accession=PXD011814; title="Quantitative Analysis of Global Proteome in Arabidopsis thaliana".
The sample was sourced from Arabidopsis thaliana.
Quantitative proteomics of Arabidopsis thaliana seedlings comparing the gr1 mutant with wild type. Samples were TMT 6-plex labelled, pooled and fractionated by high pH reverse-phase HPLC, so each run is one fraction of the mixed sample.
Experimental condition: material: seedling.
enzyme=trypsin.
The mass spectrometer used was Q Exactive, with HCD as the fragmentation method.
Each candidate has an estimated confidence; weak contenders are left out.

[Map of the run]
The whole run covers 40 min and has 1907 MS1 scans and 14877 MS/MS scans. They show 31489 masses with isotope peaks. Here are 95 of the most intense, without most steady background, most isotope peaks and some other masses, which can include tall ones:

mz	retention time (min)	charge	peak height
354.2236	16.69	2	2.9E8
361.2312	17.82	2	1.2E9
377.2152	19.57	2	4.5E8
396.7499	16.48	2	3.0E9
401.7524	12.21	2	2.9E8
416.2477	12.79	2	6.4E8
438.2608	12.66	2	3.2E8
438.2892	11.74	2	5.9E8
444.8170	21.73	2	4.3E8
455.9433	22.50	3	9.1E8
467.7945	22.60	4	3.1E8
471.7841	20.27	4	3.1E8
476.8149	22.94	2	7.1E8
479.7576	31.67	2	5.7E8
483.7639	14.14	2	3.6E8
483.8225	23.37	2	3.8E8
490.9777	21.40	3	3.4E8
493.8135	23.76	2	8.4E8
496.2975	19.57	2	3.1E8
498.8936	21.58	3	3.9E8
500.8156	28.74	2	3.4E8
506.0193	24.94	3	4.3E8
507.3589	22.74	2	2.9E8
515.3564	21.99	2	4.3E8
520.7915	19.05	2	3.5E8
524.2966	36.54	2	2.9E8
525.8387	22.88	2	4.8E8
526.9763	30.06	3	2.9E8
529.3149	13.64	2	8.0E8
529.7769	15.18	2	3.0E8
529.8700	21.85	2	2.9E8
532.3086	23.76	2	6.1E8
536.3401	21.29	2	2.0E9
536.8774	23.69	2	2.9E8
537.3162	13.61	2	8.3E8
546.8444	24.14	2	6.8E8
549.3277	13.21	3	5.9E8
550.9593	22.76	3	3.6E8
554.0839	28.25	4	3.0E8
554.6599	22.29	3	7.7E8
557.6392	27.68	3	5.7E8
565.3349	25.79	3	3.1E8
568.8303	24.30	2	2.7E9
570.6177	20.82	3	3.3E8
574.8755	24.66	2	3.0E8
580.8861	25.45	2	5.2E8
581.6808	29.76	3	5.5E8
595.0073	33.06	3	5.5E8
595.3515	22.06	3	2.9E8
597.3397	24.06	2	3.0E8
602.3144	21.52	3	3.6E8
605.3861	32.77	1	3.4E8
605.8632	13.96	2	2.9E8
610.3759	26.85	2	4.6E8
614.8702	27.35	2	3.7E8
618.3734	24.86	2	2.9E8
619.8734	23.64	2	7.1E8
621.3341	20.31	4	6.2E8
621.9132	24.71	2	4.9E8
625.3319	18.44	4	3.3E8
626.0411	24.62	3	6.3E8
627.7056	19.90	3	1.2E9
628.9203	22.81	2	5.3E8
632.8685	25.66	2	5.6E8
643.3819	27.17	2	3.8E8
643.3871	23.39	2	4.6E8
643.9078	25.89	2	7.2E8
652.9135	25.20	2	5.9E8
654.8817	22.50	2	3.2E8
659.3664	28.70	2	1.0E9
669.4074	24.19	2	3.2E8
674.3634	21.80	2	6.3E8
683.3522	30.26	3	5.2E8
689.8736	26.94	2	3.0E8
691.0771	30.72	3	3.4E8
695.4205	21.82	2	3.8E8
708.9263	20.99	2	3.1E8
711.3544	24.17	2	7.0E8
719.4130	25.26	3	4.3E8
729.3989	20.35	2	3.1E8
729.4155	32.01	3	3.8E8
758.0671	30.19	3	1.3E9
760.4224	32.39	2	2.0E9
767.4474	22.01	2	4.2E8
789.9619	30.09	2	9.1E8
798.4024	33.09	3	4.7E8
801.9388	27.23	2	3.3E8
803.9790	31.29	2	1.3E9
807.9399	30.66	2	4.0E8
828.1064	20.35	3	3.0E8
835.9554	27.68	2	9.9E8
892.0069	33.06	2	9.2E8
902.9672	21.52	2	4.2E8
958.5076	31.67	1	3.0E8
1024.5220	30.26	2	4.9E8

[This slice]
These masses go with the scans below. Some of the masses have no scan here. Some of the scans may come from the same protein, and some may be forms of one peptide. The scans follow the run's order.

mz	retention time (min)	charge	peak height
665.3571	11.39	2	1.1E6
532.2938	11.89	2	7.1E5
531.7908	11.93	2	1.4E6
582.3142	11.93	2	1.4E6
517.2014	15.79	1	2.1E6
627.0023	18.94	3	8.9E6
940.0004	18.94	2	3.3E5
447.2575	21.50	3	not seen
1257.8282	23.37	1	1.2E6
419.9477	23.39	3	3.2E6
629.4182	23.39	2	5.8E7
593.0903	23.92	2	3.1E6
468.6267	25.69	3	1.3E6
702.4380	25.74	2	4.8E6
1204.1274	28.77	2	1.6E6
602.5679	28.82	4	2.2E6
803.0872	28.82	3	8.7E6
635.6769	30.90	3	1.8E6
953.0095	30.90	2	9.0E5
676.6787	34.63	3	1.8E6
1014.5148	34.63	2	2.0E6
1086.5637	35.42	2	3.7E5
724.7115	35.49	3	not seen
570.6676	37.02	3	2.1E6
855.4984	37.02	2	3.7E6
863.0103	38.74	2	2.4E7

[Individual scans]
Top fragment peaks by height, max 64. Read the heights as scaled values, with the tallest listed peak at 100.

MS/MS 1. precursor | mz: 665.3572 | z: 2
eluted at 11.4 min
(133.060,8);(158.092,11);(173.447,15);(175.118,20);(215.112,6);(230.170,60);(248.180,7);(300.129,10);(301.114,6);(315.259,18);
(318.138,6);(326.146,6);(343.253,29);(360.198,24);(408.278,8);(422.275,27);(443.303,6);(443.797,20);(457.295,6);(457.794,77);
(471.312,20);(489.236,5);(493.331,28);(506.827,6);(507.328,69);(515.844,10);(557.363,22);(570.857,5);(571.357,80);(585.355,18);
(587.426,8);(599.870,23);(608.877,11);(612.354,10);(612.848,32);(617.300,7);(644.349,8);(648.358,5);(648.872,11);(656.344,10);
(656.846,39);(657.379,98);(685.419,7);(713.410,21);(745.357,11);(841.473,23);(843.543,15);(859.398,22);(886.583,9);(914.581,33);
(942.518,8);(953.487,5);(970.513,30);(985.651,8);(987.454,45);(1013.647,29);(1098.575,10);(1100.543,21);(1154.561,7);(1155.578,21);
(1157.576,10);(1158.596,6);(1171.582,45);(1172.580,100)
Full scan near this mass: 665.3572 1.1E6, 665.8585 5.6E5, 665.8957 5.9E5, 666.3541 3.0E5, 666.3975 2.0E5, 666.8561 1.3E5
Putative peptide: (tmt)-LQNQQEQGR, 99%
Fragment ions: y1 (175.118); y3 (360.198); y4 (489.236); y5 (617.300); y6 (745.357); y7 (859.398); y8 (987.454); b1 (343.253); b2 (471.312); b3 (585.355); b4 (713.410); b5 (841.473); b6 (970.513); b7 (1098.575); b8 (1155.578); y1-NH3 (158.092); y2-NH3 (215.112); b6-NH3 (953.487); a1 (315.259); a3 (557.363); a4 (685.419); a6 (942.518); prec-H2O 2+ (656.344); prec-NH3 2+ (656.846); cleaved tag (230.170)

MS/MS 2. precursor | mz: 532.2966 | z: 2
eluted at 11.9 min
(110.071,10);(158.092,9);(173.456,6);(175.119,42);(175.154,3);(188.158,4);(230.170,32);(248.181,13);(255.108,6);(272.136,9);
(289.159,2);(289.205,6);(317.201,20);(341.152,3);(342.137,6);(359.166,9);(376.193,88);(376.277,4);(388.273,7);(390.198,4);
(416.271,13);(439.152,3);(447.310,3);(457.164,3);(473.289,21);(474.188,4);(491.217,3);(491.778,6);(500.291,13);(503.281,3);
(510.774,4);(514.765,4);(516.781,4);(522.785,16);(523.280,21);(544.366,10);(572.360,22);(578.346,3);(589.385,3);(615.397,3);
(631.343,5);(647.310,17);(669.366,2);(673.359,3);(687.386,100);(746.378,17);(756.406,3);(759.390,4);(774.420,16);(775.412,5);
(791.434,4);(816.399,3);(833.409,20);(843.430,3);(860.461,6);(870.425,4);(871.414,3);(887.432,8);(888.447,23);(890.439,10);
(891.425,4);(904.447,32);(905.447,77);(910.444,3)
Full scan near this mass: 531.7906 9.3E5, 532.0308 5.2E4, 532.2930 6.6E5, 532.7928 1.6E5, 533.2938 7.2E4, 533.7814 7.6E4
Putative peptide: (tmt)-SVGVDSNR via the M+1 peak, 90%
Fragment ions: y1 (175.119); y2 (289.159); y3 (376.193); y4 (491.217); y6 (647.310); y7 (746.378); b1 (317.201); b2 (416.271); b3 (473.289); b4 (572.360); b5 (687.386); b6 (774.420); y1-NH3 (158.092); y2-NH3 (272.136); y3-NH3 (359.166); y4-NH3 (474.188); b6-H2O (756.406); a1 (289.205); a2 (388.273); a4 (544.366); prec-H2O 2+ (522.785); prec-NH3 2+ (523.280); cleaved tag (230.170)

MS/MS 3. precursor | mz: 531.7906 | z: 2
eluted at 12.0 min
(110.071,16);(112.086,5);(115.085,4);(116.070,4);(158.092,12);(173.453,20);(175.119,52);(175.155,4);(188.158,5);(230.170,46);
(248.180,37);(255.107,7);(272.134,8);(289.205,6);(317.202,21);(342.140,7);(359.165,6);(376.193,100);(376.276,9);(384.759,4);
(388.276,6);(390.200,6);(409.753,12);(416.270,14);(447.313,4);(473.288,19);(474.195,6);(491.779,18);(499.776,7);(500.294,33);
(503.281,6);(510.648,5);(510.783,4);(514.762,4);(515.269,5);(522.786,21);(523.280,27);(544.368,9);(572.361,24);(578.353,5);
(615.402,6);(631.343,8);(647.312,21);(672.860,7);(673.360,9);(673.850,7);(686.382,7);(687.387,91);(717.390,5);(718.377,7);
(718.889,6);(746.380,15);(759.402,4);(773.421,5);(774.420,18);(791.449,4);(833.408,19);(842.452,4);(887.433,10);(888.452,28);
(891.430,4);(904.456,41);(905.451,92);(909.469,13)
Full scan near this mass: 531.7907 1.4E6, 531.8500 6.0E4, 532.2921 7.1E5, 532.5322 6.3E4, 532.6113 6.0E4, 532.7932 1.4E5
Putative peptide: (tmt)-SVGVDSNR, 99%
Fragment ions: y1 (175.119); y3 (376.193); y6 (647.312); y7 (746.380); b1 (317.202); b2 (416.270); b3 (473.288); b4 (572.361); b5 (687.387); b6 (774.420); b7 (888.452); y1-NH3 (158.092); y2-NH3 (272.134); y3-NH3 (359.165); y4-NH3 (474.195); a1 (289.205); a2 (388.276); a4 (544.368); prec-H2O 2+ (522.786); prec-NH3 2+ (523.280); Imm-R-NH3 (112.086); cleaved tag (230.170)

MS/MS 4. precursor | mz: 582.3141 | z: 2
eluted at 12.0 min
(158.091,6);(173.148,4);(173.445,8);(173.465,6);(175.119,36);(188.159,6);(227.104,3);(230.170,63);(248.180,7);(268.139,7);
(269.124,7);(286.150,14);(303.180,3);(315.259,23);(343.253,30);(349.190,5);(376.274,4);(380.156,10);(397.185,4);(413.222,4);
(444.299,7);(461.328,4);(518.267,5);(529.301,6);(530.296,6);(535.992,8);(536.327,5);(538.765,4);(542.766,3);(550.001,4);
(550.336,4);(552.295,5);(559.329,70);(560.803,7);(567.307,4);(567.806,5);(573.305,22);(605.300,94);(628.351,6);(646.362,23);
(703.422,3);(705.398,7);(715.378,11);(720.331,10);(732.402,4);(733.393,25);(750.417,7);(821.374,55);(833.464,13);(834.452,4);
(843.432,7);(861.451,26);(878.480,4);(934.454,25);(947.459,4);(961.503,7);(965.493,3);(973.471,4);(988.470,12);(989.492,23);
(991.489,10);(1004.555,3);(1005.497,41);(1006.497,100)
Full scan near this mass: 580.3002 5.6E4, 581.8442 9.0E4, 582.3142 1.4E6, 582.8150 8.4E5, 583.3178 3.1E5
Putative peptide: (tmt)-ITDSSQQR, 99%
Fragment ions: y1 (175.119); y2 (303.180); y4 (518.267); y5 (605.300); y6 (720.331); y7 (821.374); b1 (343.253); b2 (444.299); b3 (559.329); b4 (646.362); b5 (733.393); b6 (861.451); y1-NH3 (158.091); y2-NH3 (286.150); y3-H2O (413.222); b4-H2O (628.351); b5-H2O (715.378); a1 (315.259); a5 (705.398); prec-H2O 2+ (573.305); cleaved tag (230.170)

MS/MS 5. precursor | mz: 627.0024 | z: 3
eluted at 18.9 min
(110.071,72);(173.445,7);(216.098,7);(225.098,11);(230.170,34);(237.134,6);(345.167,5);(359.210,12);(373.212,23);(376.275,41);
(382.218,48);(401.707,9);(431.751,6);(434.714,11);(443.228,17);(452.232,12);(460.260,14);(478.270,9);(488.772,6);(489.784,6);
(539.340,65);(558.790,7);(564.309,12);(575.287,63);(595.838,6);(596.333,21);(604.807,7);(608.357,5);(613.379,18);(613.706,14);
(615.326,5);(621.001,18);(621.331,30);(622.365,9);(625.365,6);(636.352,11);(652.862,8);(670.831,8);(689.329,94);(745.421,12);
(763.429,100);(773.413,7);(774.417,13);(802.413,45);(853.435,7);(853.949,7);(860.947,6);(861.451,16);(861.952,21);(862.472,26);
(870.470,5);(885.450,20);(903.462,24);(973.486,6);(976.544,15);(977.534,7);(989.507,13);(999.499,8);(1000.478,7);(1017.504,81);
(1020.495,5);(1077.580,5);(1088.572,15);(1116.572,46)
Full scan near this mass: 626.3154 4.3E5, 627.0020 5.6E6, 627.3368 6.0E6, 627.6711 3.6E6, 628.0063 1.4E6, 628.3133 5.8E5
Putative peptide: (tmt)-ETN(deam)NLTNVHSYK(tmt), 98%
Fragment ions: y1 (376.275); y2 (539.340); y4 (763.429); y4 2+ (382.218); y5 2+ (431.751); y6 (976.544); y6 2+ (488.772); y7 (1077.580); y8 2+ (595.838); y9 2+ (652.862); b1 (359.210); b2 (460.260); b3 (575.287); b4 (689.329); b5 (802.413); b6 (903.462); b7 (1017.504); b8 (1116.572); b10 2+ (670.831); y3-H2O (608.357); y4-H2O (745.421); y4-H2O 2+ (373.212); b6-H2O (885.450); b7-H2O (999.499); b7-NH3 (1000.478); a5 (774.417); a7 (989.507); a8 (1088.572); prec-H2O 3+ (621.001); prec-NH3 3+ (621.331); internal TN (216.098); internal HS (225.098); internal VH (237.134); Imm-H (110.071); cleaved tag (230.170)

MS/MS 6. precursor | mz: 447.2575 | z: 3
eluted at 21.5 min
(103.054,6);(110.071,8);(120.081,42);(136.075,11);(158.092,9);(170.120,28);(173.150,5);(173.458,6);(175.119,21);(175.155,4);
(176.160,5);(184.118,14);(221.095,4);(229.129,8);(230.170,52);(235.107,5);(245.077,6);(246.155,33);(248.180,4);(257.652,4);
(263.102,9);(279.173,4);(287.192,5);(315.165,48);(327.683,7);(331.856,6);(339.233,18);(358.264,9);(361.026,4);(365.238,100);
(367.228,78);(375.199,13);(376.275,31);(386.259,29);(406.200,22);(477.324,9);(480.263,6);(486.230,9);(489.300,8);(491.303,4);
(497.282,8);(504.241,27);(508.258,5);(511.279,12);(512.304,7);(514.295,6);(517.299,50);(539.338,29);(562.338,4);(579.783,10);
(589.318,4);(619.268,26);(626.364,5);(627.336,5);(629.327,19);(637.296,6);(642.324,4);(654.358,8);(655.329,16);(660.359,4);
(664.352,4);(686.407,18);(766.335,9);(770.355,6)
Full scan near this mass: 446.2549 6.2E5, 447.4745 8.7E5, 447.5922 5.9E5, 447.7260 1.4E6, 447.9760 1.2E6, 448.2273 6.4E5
Putative peptide: (tmt)-GVMHFYK(tmt), 99%
Fragment ions: y1 (376.275); y2 (539.338); y3 (686.407); b1 (287.192); b2 (386.259); b3 (517.299); b4 (654.358); b4 2+ (327.683); a2 (358.264); a3 (489.300); a4 (626.364); Imm-H (110.071); Imm-F (120.081); Imm-Y (136.075); cleaved tag (230.170)

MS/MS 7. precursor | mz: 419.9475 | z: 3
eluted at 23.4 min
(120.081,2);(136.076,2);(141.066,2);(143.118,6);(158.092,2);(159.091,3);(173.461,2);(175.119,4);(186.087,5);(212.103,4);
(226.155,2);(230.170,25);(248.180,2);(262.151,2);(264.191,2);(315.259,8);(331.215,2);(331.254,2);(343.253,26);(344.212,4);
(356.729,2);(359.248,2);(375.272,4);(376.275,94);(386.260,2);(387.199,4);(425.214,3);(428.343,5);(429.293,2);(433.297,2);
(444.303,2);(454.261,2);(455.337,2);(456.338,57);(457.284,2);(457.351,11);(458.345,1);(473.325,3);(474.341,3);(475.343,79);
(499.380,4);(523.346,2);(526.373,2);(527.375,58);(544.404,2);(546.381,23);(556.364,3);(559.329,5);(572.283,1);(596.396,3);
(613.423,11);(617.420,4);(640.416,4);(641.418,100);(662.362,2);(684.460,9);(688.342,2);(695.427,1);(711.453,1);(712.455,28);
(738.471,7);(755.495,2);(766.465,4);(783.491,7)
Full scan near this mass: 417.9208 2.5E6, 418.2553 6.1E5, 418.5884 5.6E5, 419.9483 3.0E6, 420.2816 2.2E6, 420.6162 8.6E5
Putative peptide: (tmt)-LLANAAVK(tmt), 99%
Fragment ions: y1 (376.275); y2 (475.343); y3 (546.381); y4 (617.420); b1 (343.253); b2 (456.338); b3 (527.375); b4 (641.418); b5 (712.455); b6 (783.491); y1-NH3 (359.248); b5-NH3 (695.427); b6-NH3 (766.465); a1 (315.259); a2 (428.343); a3 (499.380); a4 (613.423); a5 (684.460); a6 (755.495); internal AN-CO (158.092); internal AN (186.087); cleaved tag (230.170)

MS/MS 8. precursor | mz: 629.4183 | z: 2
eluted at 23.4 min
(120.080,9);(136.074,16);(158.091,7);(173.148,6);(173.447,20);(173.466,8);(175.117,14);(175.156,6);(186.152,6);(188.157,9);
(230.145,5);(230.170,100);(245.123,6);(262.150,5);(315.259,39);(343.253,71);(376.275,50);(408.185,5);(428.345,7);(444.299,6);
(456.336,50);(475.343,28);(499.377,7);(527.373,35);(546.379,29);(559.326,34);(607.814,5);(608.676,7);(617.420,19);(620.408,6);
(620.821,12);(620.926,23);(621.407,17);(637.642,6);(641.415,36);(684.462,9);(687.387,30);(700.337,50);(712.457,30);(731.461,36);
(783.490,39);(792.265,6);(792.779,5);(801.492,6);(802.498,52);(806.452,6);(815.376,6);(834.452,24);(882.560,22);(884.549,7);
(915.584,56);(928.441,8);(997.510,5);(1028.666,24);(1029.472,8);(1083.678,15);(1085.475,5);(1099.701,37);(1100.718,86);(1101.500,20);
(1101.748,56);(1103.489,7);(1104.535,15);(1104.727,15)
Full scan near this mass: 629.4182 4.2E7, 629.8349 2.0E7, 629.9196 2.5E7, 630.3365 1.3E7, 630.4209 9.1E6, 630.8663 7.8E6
The same neutral mass as scan 7, in a different charge state and at about the same time. Shared peaks include scan 7's b3, b4, b5, b6, y1, y2, y3 and y4.
Putative peptide: (tmt)-LLANAAVK(tmt), 99%
Fragment ions: y1 (376.275); y2 (475.343); y3 (546.379); y4 (617.420); y5 (731.461); y6 (802.498); y7 (915.584); b1 (343.253); b2 (456.336); b3 (527.373); b4 (641.415); b5 (712.457); b6 (783.490); b7 (882.560); a1 (315.259); a2 (428.345); a3 (499.377); a5 (684.462); prec-H2O 2+ (620.408); cleaved tag (230.170)
Another precursor seems to contribute: (tmt)-TLDQFYSR, charge 2, m/z 629.83; its peaks: y1 (175.117); y2 (262.150); b2 (444.299); b3 (559.326); b4 (687.387); y5 (700.337); b5 (834.452); b6 (997.510)

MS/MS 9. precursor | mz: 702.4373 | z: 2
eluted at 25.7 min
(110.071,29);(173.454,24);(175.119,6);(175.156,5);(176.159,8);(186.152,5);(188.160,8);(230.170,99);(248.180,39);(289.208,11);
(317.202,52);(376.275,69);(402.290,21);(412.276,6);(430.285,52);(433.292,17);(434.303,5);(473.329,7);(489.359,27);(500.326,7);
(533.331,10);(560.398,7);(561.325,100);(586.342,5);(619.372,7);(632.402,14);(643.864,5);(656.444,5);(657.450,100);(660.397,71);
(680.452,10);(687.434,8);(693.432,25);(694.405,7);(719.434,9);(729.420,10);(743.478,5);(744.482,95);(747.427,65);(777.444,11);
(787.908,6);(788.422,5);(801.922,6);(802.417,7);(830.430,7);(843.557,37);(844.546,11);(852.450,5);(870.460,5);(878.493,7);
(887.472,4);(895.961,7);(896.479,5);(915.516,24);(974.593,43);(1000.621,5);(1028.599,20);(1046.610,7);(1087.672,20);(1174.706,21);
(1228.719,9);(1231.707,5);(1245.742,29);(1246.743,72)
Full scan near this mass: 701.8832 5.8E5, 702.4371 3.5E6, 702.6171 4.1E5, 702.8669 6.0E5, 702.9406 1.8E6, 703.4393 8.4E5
Putative peptide: (tmt)-SIMVSPALK(tmt), 99%
Fragment ions: y1 (376.275); y2 (489.359); y3 (560.398); y4 (657.450); y5 (744.482); y6 (843.557); y7 (974.593); y8 (1087.672); b1 (317.202); b2 (430.285); b3 (561.325); b4 (660.397); b5 (747.427); b7 (915.516); b8 (1028.599); b2-H2O (412.276); b5-H2O (729.420); a1 (289.208); a2 (402.290); a3 (533.331); a4 (632.402); a5 (719.434); prec-H2O 2+ (693.432); cleaved tag (230.170)

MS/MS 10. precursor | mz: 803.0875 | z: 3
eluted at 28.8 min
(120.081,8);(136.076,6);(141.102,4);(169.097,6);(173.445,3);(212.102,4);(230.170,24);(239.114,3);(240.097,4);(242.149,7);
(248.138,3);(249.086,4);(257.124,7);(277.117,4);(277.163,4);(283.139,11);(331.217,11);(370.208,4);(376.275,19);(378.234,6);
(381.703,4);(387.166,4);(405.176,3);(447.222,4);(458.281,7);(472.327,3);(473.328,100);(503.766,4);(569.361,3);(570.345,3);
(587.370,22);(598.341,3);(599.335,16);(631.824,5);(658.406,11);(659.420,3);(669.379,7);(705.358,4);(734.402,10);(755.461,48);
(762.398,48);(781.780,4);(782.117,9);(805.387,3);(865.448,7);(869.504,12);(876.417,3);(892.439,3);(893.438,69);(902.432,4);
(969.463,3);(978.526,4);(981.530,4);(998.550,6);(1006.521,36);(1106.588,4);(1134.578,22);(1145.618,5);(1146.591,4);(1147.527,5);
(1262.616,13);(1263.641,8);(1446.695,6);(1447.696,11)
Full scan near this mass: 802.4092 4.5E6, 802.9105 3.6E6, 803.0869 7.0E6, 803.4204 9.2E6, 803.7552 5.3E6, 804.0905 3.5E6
Putative peptide: (tmt)-TPNGYMLQQFENPANPK(tmt), 99%
Fragment ions: y1 (376.275); y2 (473.328); y3 (587.370); y4 (658.406); y5 (755.461); y5 2+ (378.234); y6 (869.504); y7 (998.550); y8 (1145.618); b1 (331.217); b4 (599.335); b5 (762.398); b6 (893.438); b7 (1006.521); b8 (1134.578); y3-H2O (569.361); y3-NH3 (570.345); b6-NH3 (876.417); a5 (734.402); a6 (865.448); a7 (978.526); a8 (1106.588); internal PA-CO (141.102); internal PA (169.097); internal PN (212.102); internal LQ (242.149); internal QQ (257.124); internal FE (277.117); internal NPA (283.139); internal LQQ (370.208); internal QFE-H2O (387.166); internal QFE (405.176); Imm-F (120.081); Imm-Y (136.076); cleaved tag (230.170)

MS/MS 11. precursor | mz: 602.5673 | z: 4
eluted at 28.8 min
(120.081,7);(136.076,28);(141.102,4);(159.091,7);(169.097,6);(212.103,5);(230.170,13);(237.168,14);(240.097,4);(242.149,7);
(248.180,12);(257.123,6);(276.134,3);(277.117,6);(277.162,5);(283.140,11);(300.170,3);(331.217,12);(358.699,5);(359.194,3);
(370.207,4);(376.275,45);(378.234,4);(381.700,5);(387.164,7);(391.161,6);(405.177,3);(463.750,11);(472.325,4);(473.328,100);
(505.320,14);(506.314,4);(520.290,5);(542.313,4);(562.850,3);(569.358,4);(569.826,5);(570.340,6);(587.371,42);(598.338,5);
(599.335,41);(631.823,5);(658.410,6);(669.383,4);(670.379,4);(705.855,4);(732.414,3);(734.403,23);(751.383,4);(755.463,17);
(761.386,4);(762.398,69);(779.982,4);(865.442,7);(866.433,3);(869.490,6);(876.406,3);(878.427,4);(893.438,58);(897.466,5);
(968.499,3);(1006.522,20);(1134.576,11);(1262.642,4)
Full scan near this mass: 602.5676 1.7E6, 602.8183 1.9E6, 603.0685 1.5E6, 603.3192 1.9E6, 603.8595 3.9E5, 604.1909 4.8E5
The same neutral mass as scan 10, in a different charge state and at about the same time. The peaks in common include that scan's b7, b8, y1, y2, y3, y4, y5 and y5 2+.
Putative peptide: (tmt)-TPNGYMLQQFENPANPK(tmt), 99%
Fragment ions: y1 (376.275); y2 (473.328); y2 2+ (237.168); y3 (587.371); y4 (658.410); y5 (755.463); y5 2+ (378.234); b1 (331.217); b3 (542.313); b4 (599.335); b5 (762.398); b6 (893.438); b7 (1006.522); b8 (1134.576); b9 (1262.642); y3-H2O (569.358); y3-NH3 (570.340); b6-NH3 (876.406); a5 (734.403); a6 (865.442); internal PA-CO (141.102); internal PA (169.097); internal PN (212.103); internal LQ (242.149); internal QQ (257.123); internal QF (276.134); internal FE (277.117); internal NPA (283.140); internal LQQ (370.207); internal QFE-H2O (387.164); internal FEN (391.161); internal QFE (405.177); Imm-F (120.081); Imm-Y (136.076); cleaved tag (230.170)

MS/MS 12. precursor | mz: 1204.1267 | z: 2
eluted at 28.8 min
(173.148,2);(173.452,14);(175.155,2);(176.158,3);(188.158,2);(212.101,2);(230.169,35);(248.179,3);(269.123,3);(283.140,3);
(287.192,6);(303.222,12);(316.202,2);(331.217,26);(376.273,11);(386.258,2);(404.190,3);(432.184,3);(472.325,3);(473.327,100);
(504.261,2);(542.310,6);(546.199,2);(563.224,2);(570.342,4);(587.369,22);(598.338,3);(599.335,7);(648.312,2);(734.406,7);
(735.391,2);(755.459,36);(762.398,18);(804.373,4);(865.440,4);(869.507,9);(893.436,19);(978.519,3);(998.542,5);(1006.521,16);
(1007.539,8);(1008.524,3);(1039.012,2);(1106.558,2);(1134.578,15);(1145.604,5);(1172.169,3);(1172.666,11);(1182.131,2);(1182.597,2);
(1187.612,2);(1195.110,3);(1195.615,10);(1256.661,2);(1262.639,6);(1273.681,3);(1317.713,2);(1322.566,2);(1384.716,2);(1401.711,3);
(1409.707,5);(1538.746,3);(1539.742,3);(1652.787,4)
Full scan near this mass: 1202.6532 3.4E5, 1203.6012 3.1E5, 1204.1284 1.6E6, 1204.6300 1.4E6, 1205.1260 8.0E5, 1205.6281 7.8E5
The same neutral mass as scan 11, at another charge and at about the same time. Shared peaks include scan 11's b6, b7, b8, b9, y1, y2, y3 and y5.
Putative peptide: (tmt)-TPNGYMLQQFENPANPK(tmt), 99%
Fragment ions: y1 (376.273); y2 (473.327); y3 (587.369); y5 (755.459); y6 (869.507); y7 (998.542); y8 (1145.604); y9 (1273.681); y10 (1401.711); y16 2+ (1039.012); b1 (331.217); b3 (542.310); b4 (599.335); b5 (762.398); b6 (893.436); b7 (1006.521); b8 (1134.578); b9 (1262.639); b10 (1409.707); b11 (1538.746); b12 (1652.787); y3-NH3 (570.342); y9-NH3 (1256.661); y10-NH3 (1384.716); a1 (303.222); a5 (734.406); a6 (865.440); a7 (978.519); prec-H2O 2+ (1195.110); prec-NH3 2+ (1195.615); internal PN (212.101); internal PNG (269.123); internal NPA (283.140); internal QQF (404.190); internal PNGY (432.184); internal PNGYM (563.224); cleaved tag (230.169); b11 isotope (1539.742)

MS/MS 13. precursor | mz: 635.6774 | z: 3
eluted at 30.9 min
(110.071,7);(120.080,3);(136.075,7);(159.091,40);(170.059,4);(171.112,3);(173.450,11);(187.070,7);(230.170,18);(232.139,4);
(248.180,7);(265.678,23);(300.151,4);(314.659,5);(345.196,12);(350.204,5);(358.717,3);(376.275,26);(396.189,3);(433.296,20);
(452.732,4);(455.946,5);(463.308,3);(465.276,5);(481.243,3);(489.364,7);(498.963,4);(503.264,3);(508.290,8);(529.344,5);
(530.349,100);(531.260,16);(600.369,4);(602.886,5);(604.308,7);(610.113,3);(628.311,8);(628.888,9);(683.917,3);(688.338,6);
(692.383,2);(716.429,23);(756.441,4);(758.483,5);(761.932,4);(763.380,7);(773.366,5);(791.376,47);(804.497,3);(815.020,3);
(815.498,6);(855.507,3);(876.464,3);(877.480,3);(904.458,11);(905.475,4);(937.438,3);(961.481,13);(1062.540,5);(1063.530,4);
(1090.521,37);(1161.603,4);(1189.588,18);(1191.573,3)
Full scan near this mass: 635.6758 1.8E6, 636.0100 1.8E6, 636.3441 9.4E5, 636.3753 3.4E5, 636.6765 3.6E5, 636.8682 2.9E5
Putative peptide: (tmt)-N(deam)GEPYLGEVWPGK(tmt), 99%
Fragment ions: y1 (376.275); y2 (433.296); y3 (530.349); y3 2+ (265.678); y4 (716.429); y4 2+ (358.717); y5 (815.498); b1 (345.196); b3 (531.260); b4 (628.311); b5 (791.376); b6 (904.458); b7 (961.481); b8 (1090.521); b9 (1189.588); y4-NH3 2+ (350.204); b5-H2O (773.366); a3 (503.264); a5 (763.380); a6 (876.464); a9 (1161.603); internal LG (171.112); internal GE (187.070); Imm-Y (136.075); Imm-W (159.091); cleaved tag (230.170)

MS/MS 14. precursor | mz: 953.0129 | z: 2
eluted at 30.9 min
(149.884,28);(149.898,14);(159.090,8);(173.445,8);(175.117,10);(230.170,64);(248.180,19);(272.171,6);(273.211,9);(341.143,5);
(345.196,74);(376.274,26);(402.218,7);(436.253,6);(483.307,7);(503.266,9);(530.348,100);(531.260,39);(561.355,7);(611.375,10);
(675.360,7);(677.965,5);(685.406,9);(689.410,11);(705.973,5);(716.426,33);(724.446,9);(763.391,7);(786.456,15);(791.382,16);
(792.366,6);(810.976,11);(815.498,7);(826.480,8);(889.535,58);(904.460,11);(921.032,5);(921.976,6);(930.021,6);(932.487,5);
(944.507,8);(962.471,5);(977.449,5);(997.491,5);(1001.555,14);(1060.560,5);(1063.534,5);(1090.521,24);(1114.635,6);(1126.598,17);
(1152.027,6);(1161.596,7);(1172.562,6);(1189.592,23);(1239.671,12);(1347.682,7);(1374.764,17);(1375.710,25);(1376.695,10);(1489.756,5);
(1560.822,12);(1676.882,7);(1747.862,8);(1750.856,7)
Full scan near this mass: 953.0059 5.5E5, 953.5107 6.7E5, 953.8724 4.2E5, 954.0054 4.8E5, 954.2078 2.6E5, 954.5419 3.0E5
Same neutral mass as scan 13, in a different charge state and at about the same time. Shared peaks include that scan's b5, b6, b8, b9, y1, y3, y4 and y5.
Putative peptide: (tmt)-N(deam)GEPYLGEVWPGK(tmt), 99%
Fragment ions: y1 (376.274); y3 (530.348); y4 (716.426); y5 (815.498); y7 (1001.555); y8 (1114.635); y10 (1374.764); y12 (1560.822); b1 (345.196); b2 (402.218); b3 (531.260); b5 (791.382); b6 (904.460); b8 (1090.521); b9 (1189.592); b9-NH3 (1172.562); a3 (503.266); a9 (1161.596); Imm-W (159.090); cleaved tag (230.170)

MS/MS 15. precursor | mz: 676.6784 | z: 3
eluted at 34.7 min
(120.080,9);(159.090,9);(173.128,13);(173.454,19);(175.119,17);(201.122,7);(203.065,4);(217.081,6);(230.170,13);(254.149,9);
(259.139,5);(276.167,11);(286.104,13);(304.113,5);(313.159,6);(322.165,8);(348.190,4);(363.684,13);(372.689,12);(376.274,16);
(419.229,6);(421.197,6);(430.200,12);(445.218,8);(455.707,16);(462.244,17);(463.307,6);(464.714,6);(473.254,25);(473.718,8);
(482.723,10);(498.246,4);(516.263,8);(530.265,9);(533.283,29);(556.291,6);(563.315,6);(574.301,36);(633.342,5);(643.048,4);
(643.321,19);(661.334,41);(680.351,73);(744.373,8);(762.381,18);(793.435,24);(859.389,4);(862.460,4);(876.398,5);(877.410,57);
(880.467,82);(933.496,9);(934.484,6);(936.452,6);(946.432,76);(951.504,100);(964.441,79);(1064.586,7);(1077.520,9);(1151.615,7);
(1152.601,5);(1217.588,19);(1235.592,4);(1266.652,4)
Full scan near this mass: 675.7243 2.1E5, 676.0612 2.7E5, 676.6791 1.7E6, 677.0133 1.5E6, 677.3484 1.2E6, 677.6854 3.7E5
Putative peptide: (tmt)-GGETSTN(deam)SIASIFAWTR, 99%
Fragment ions: y1 (175.119); y2 (276.167); y3 (462.244); y4 (533.283); y5 (680.351); y6 (793.435); y7 (880.467); y8 (951.504); y9 (1064.586); y10 (1151.615); y11 (1266.652); b3 (473.254); b4 (574.301); b5 (661.334); b6 (762.381); b7 (877.410); b8 (964.441); b9 (1077.520); b11 (1235.592); y2-NH3 (259.139); y3-NH3 (445.218); y7-H2O (862.460); y8-H2O (933.496); y8-NH3 (934.484); b4-H2O (556.291); b5-H2O (643.321); b6-H2O (744.373); b8-H2O (946.432); b11-H2O (1217.588); a5 (633.342); a8 (936.452); internal SI-CO (173.128); internal SI (201.122); internal N(deam)S (203.065); internal TN(deam) (217.081); internal STN(deam)-H2O (286.104); internal STN(deam) (304.113); internal SIF (348.190); internal ASIF (419.229); Imm-F (120.080); Imm-W (159.090); cleaved tag (230.170)

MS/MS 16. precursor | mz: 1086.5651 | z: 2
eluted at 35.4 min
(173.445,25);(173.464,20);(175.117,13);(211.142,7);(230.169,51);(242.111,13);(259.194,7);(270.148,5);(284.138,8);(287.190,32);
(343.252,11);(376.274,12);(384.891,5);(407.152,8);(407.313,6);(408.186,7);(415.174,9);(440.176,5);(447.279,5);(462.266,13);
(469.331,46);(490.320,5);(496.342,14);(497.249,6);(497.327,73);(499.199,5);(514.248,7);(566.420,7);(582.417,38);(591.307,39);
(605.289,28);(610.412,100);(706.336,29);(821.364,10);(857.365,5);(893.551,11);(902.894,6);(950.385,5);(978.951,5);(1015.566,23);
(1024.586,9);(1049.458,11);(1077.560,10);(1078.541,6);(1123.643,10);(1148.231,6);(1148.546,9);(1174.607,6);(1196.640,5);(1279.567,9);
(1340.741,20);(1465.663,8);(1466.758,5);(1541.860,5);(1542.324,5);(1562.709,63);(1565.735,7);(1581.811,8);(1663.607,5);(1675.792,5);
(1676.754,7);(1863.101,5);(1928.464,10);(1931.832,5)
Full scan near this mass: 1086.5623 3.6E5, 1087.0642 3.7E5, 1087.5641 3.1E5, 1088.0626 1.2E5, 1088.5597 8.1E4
Putative peptide: (tmt)-GPILPWMVVEDDESSLR, 99%
Fragment ions: y1 (175.117); y4 (462.266); y5 (591.307); y6 (706.336); y7 (821.364); y9 (1049.458); y10 (1148.546); y11 (1279.567); y12 (1465.663); y13 (1562.709); y14 (1675.792); b1 (287.190); b3 (497.327); b4 (610.412); b6 (893.551); b7 (1024.586); b8 (1123.643); b12 (1581.811); a1 (259.194); a3 (469.331); a4 (582.417); prec-H2O 2+ (1077.560); internal PI (211.142); internal PW (284.138); internal PWMV (514.248); cleaved tag (230.169)

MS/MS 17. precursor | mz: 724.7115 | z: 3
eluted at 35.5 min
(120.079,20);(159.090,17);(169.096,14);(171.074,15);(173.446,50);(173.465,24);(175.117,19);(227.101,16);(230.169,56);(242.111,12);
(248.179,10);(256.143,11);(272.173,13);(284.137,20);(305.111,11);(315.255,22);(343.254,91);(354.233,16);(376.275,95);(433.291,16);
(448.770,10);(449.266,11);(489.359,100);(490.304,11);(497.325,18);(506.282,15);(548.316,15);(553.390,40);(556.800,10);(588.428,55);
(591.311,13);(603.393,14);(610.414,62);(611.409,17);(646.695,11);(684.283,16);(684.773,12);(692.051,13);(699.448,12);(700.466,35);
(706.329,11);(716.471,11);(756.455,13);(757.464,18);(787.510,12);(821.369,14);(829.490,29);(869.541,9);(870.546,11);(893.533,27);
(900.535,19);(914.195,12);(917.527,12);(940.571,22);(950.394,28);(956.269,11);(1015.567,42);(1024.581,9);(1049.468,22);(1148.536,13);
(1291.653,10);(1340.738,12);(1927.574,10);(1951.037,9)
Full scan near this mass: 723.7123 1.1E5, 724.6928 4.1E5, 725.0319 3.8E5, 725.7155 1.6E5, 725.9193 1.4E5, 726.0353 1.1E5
Same neutral mass as scan 16, at another charge and at about the same time. Recurring here: that scan's b6, b7, y1, y5, y6, y7, y9 and y10.
Putative peptide: (tmt)-GPILPWMVVEDDESSLR, 99%
Fragment ions: y1 (175.117); y5 (591.311); y6 (706.329); y7 (821.369); y8 (950.394); y9 (1049.468); y10 (1148.536); b3 (497.325); b4 (610.414); b6 (893.533); b7 (1024.581); Imm-W (159.090); cleaved tag (230.169)

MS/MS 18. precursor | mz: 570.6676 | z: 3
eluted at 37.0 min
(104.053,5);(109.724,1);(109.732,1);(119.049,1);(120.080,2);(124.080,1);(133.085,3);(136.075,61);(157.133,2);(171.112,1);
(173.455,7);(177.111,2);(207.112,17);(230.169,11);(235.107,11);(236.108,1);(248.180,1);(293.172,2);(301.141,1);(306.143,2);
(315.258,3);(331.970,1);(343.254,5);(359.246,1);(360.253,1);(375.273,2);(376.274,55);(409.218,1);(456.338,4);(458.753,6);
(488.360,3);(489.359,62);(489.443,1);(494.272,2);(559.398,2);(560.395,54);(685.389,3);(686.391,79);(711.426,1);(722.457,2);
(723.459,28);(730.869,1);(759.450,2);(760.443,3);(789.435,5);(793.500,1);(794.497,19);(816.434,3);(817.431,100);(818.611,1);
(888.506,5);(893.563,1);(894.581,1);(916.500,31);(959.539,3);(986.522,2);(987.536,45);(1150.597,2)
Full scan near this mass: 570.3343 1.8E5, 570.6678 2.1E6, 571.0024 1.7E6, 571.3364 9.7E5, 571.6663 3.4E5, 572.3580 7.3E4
Putative peptide: (tmt)-LIDDMVAYALK(tmt), 99%
Fragment ions: y1 (376.274); y2 (489.359); y3 (560.395); y4 (723.459); y5 (794.497); y6 (893.563); b1 (343.254); b2 (456.338); b4 (686.391); b5 (817.431); b6 (916.500); b7 (987.536); b8 (1150.597); y1-NH3 (359.246); a1 (315.258); a5 (789.435); a6 (888.506); a7 (959.539); internal VA (171.112); internal AY-CO (207.112); internal AY (235.107); internal AYA (306.143); Imm-M (104.053); Imm-Y (136.075); cleaved tag (230.169); internal AY isotope (236.108)

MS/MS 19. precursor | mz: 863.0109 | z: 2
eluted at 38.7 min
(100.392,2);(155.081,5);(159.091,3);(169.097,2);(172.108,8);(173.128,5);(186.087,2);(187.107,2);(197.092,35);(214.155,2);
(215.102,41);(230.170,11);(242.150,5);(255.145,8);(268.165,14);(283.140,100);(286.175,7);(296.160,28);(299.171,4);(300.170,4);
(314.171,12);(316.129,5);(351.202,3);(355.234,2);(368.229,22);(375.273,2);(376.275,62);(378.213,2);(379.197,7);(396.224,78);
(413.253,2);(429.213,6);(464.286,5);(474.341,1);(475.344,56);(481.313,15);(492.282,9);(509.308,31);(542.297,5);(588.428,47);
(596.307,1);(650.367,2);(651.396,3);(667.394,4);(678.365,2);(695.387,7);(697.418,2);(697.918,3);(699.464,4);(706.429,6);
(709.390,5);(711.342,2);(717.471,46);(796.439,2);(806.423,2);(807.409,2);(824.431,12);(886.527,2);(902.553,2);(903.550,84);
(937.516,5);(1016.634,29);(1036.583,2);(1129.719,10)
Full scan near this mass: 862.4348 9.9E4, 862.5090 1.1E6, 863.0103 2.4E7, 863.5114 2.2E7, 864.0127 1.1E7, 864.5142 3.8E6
Putative peptide: (ac)-ATVPGQLIWEIVK(tmt), 99%
Fragment ions: y1 (376.275); y2 (475.344); y3 (588.428); y4 (717.471); y5 (903.550); y6 (1016.634); y7 (1129.719); y10 2+ (706.429); b2 (215.102); b3 (314.171); b6 (596.307); b7 (709.390); y4-H2O (699.464); y5-NH3 (886.527); y10-H2O 2+ (697.418); y10-NH3 2+ (697.918); b2-H2O (197.092); b3-H2O (296.160); a2 (187.107); a3 (286.175); internal PG (155.081); internal GQ (186.087); internal QL-CO (214.155); internal QL (242.150); internal PGQ (283.140); internal GQL (299.171); internal IW (300.170); internal WE (316.129); internal QLI (355.234); internal PGQL (396.224); internal LIW (413.253); internal IWE (429.213); internal PGQLI (509.308); internal LIWE (542.297); internal PGQLIW (695.387); Imm-W (159.091); cleaved tag (230.170)

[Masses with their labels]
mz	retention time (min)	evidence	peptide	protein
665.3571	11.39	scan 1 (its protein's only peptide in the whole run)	(tmt)-LQNQQEQGR	Small ribosomal subunit protein uS15c (A0A654EFC9) (rests on one peptide)
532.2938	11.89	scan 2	(tmt)-SVGVDSNR via the M+1 peak	Maltase (A0A7G2FDZ4)
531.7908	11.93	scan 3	(tmt)-SVGVDSNR	Maltase (A0A7G2FDZ4)
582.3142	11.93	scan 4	(tmt)-ITDSSQQR	Maltase (A0A7G2FDZ4)
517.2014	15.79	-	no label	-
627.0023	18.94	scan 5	(tmt)-ETN(deam)NLTNVHSYK(tmt)	RPL28A
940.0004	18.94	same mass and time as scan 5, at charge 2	(tmt)-ETN(deam)NLTNVHSYK(tmt)	RPL28A
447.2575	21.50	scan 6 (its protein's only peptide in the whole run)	(tmt)-GVMHFYK(tmt)	NIFS1 (rests on one peptide)
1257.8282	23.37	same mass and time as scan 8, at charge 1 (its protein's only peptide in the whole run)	(tmt)-LLANAAVK(tmt)	At3g24170 (rests on one peptide)
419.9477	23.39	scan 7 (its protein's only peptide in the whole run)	(tmt)-LLANAAVK(tmt)	At3g24170 (rests on one peptide)
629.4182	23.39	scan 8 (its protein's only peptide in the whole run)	(tmt)-LLANAAVK(tmt)	At3g24170 (rests on one peptide)
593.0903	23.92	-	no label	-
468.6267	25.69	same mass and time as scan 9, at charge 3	(tmt)-SIMVSPALK(tmt)	Maltase (A0A7G2FDZ4)
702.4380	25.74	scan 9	(tmt)-SIMVSPALK(tmt)	Maltase (A0A7G2FDZ4)
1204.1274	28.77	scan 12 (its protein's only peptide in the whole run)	(tmt)-TPNGYMLQQFENPANPK(tmt)	OASA1 (or a close relative) (rests on one peptide)
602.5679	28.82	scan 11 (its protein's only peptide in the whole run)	(tmt)-TPNGYMLQQFENPANPK(tmt)	OASA1 (or a close relative) (rests on one peptide)
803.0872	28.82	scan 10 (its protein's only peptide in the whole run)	(tmt)-TPNGYMLQQFENPANPK(tmt)	OASA1 (or a close relative) (rests on one peptide)
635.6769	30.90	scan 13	(tmt)-N(deam)GEPYLGEVWPGK(tmt)	Maltase (A0A7G2FDZ4)
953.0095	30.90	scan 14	(tmt)-N(deam)GEPYLGEVWPGK(tmt)	Maltase (A0A7G2FDZ4)
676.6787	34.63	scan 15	(tmt)-GGETSTN(deam)SIASIFAWTR	CICDH
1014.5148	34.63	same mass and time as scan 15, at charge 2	(tmt)-GGETSTN(deam)SIASIFAWTR	CICDH
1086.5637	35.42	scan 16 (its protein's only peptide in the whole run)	(tmt)-GPILPWMVVEDDESSLR	Threonylcarbamoyl-AMP synthase (A0A1I9LM38) (rests on one peptide)
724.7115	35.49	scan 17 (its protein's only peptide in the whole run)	(tmt)-GPILPWMVVEDDESSLR	Threonylcarbamoyl-AMP synthase (A0A1I9LM38) (rests on one peptide)
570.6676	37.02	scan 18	(tmt)-LIDDMVAYALK(tmt)	CICDH
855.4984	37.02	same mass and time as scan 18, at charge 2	(tmt)-LIDDMVAYALK(tmt)	CICDH
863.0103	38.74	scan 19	(ac)-ATVPGQLIWEIVK(tmt)	RPL28A (or a close relative)

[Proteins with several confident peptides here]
- Scans 2, 3, 4, 9, 13 and 14: 4 peptides of Maltase (AT9943_LOCUS18913, A0A7G2FDZ4). These scans cover residues 465-472, 511-518, 835-847 and 1112-1120 of its 1324 residues.
- Scans 5 and 19: 2 peptides of Large ribosomal subunit protein eL28z (RPL28A, O82204). These scans cover residues 2-14 and 36-47 of its 143 residues. 1 of the peptides could also come from a close relative.
- Scans 15 and 18: 2 peptides of Cytosolic isocitrate dehydrogenase [NADP] (CICDH, Q9SRZ6). These scans cover residues 250-260 and 322-338 of its 410 residues.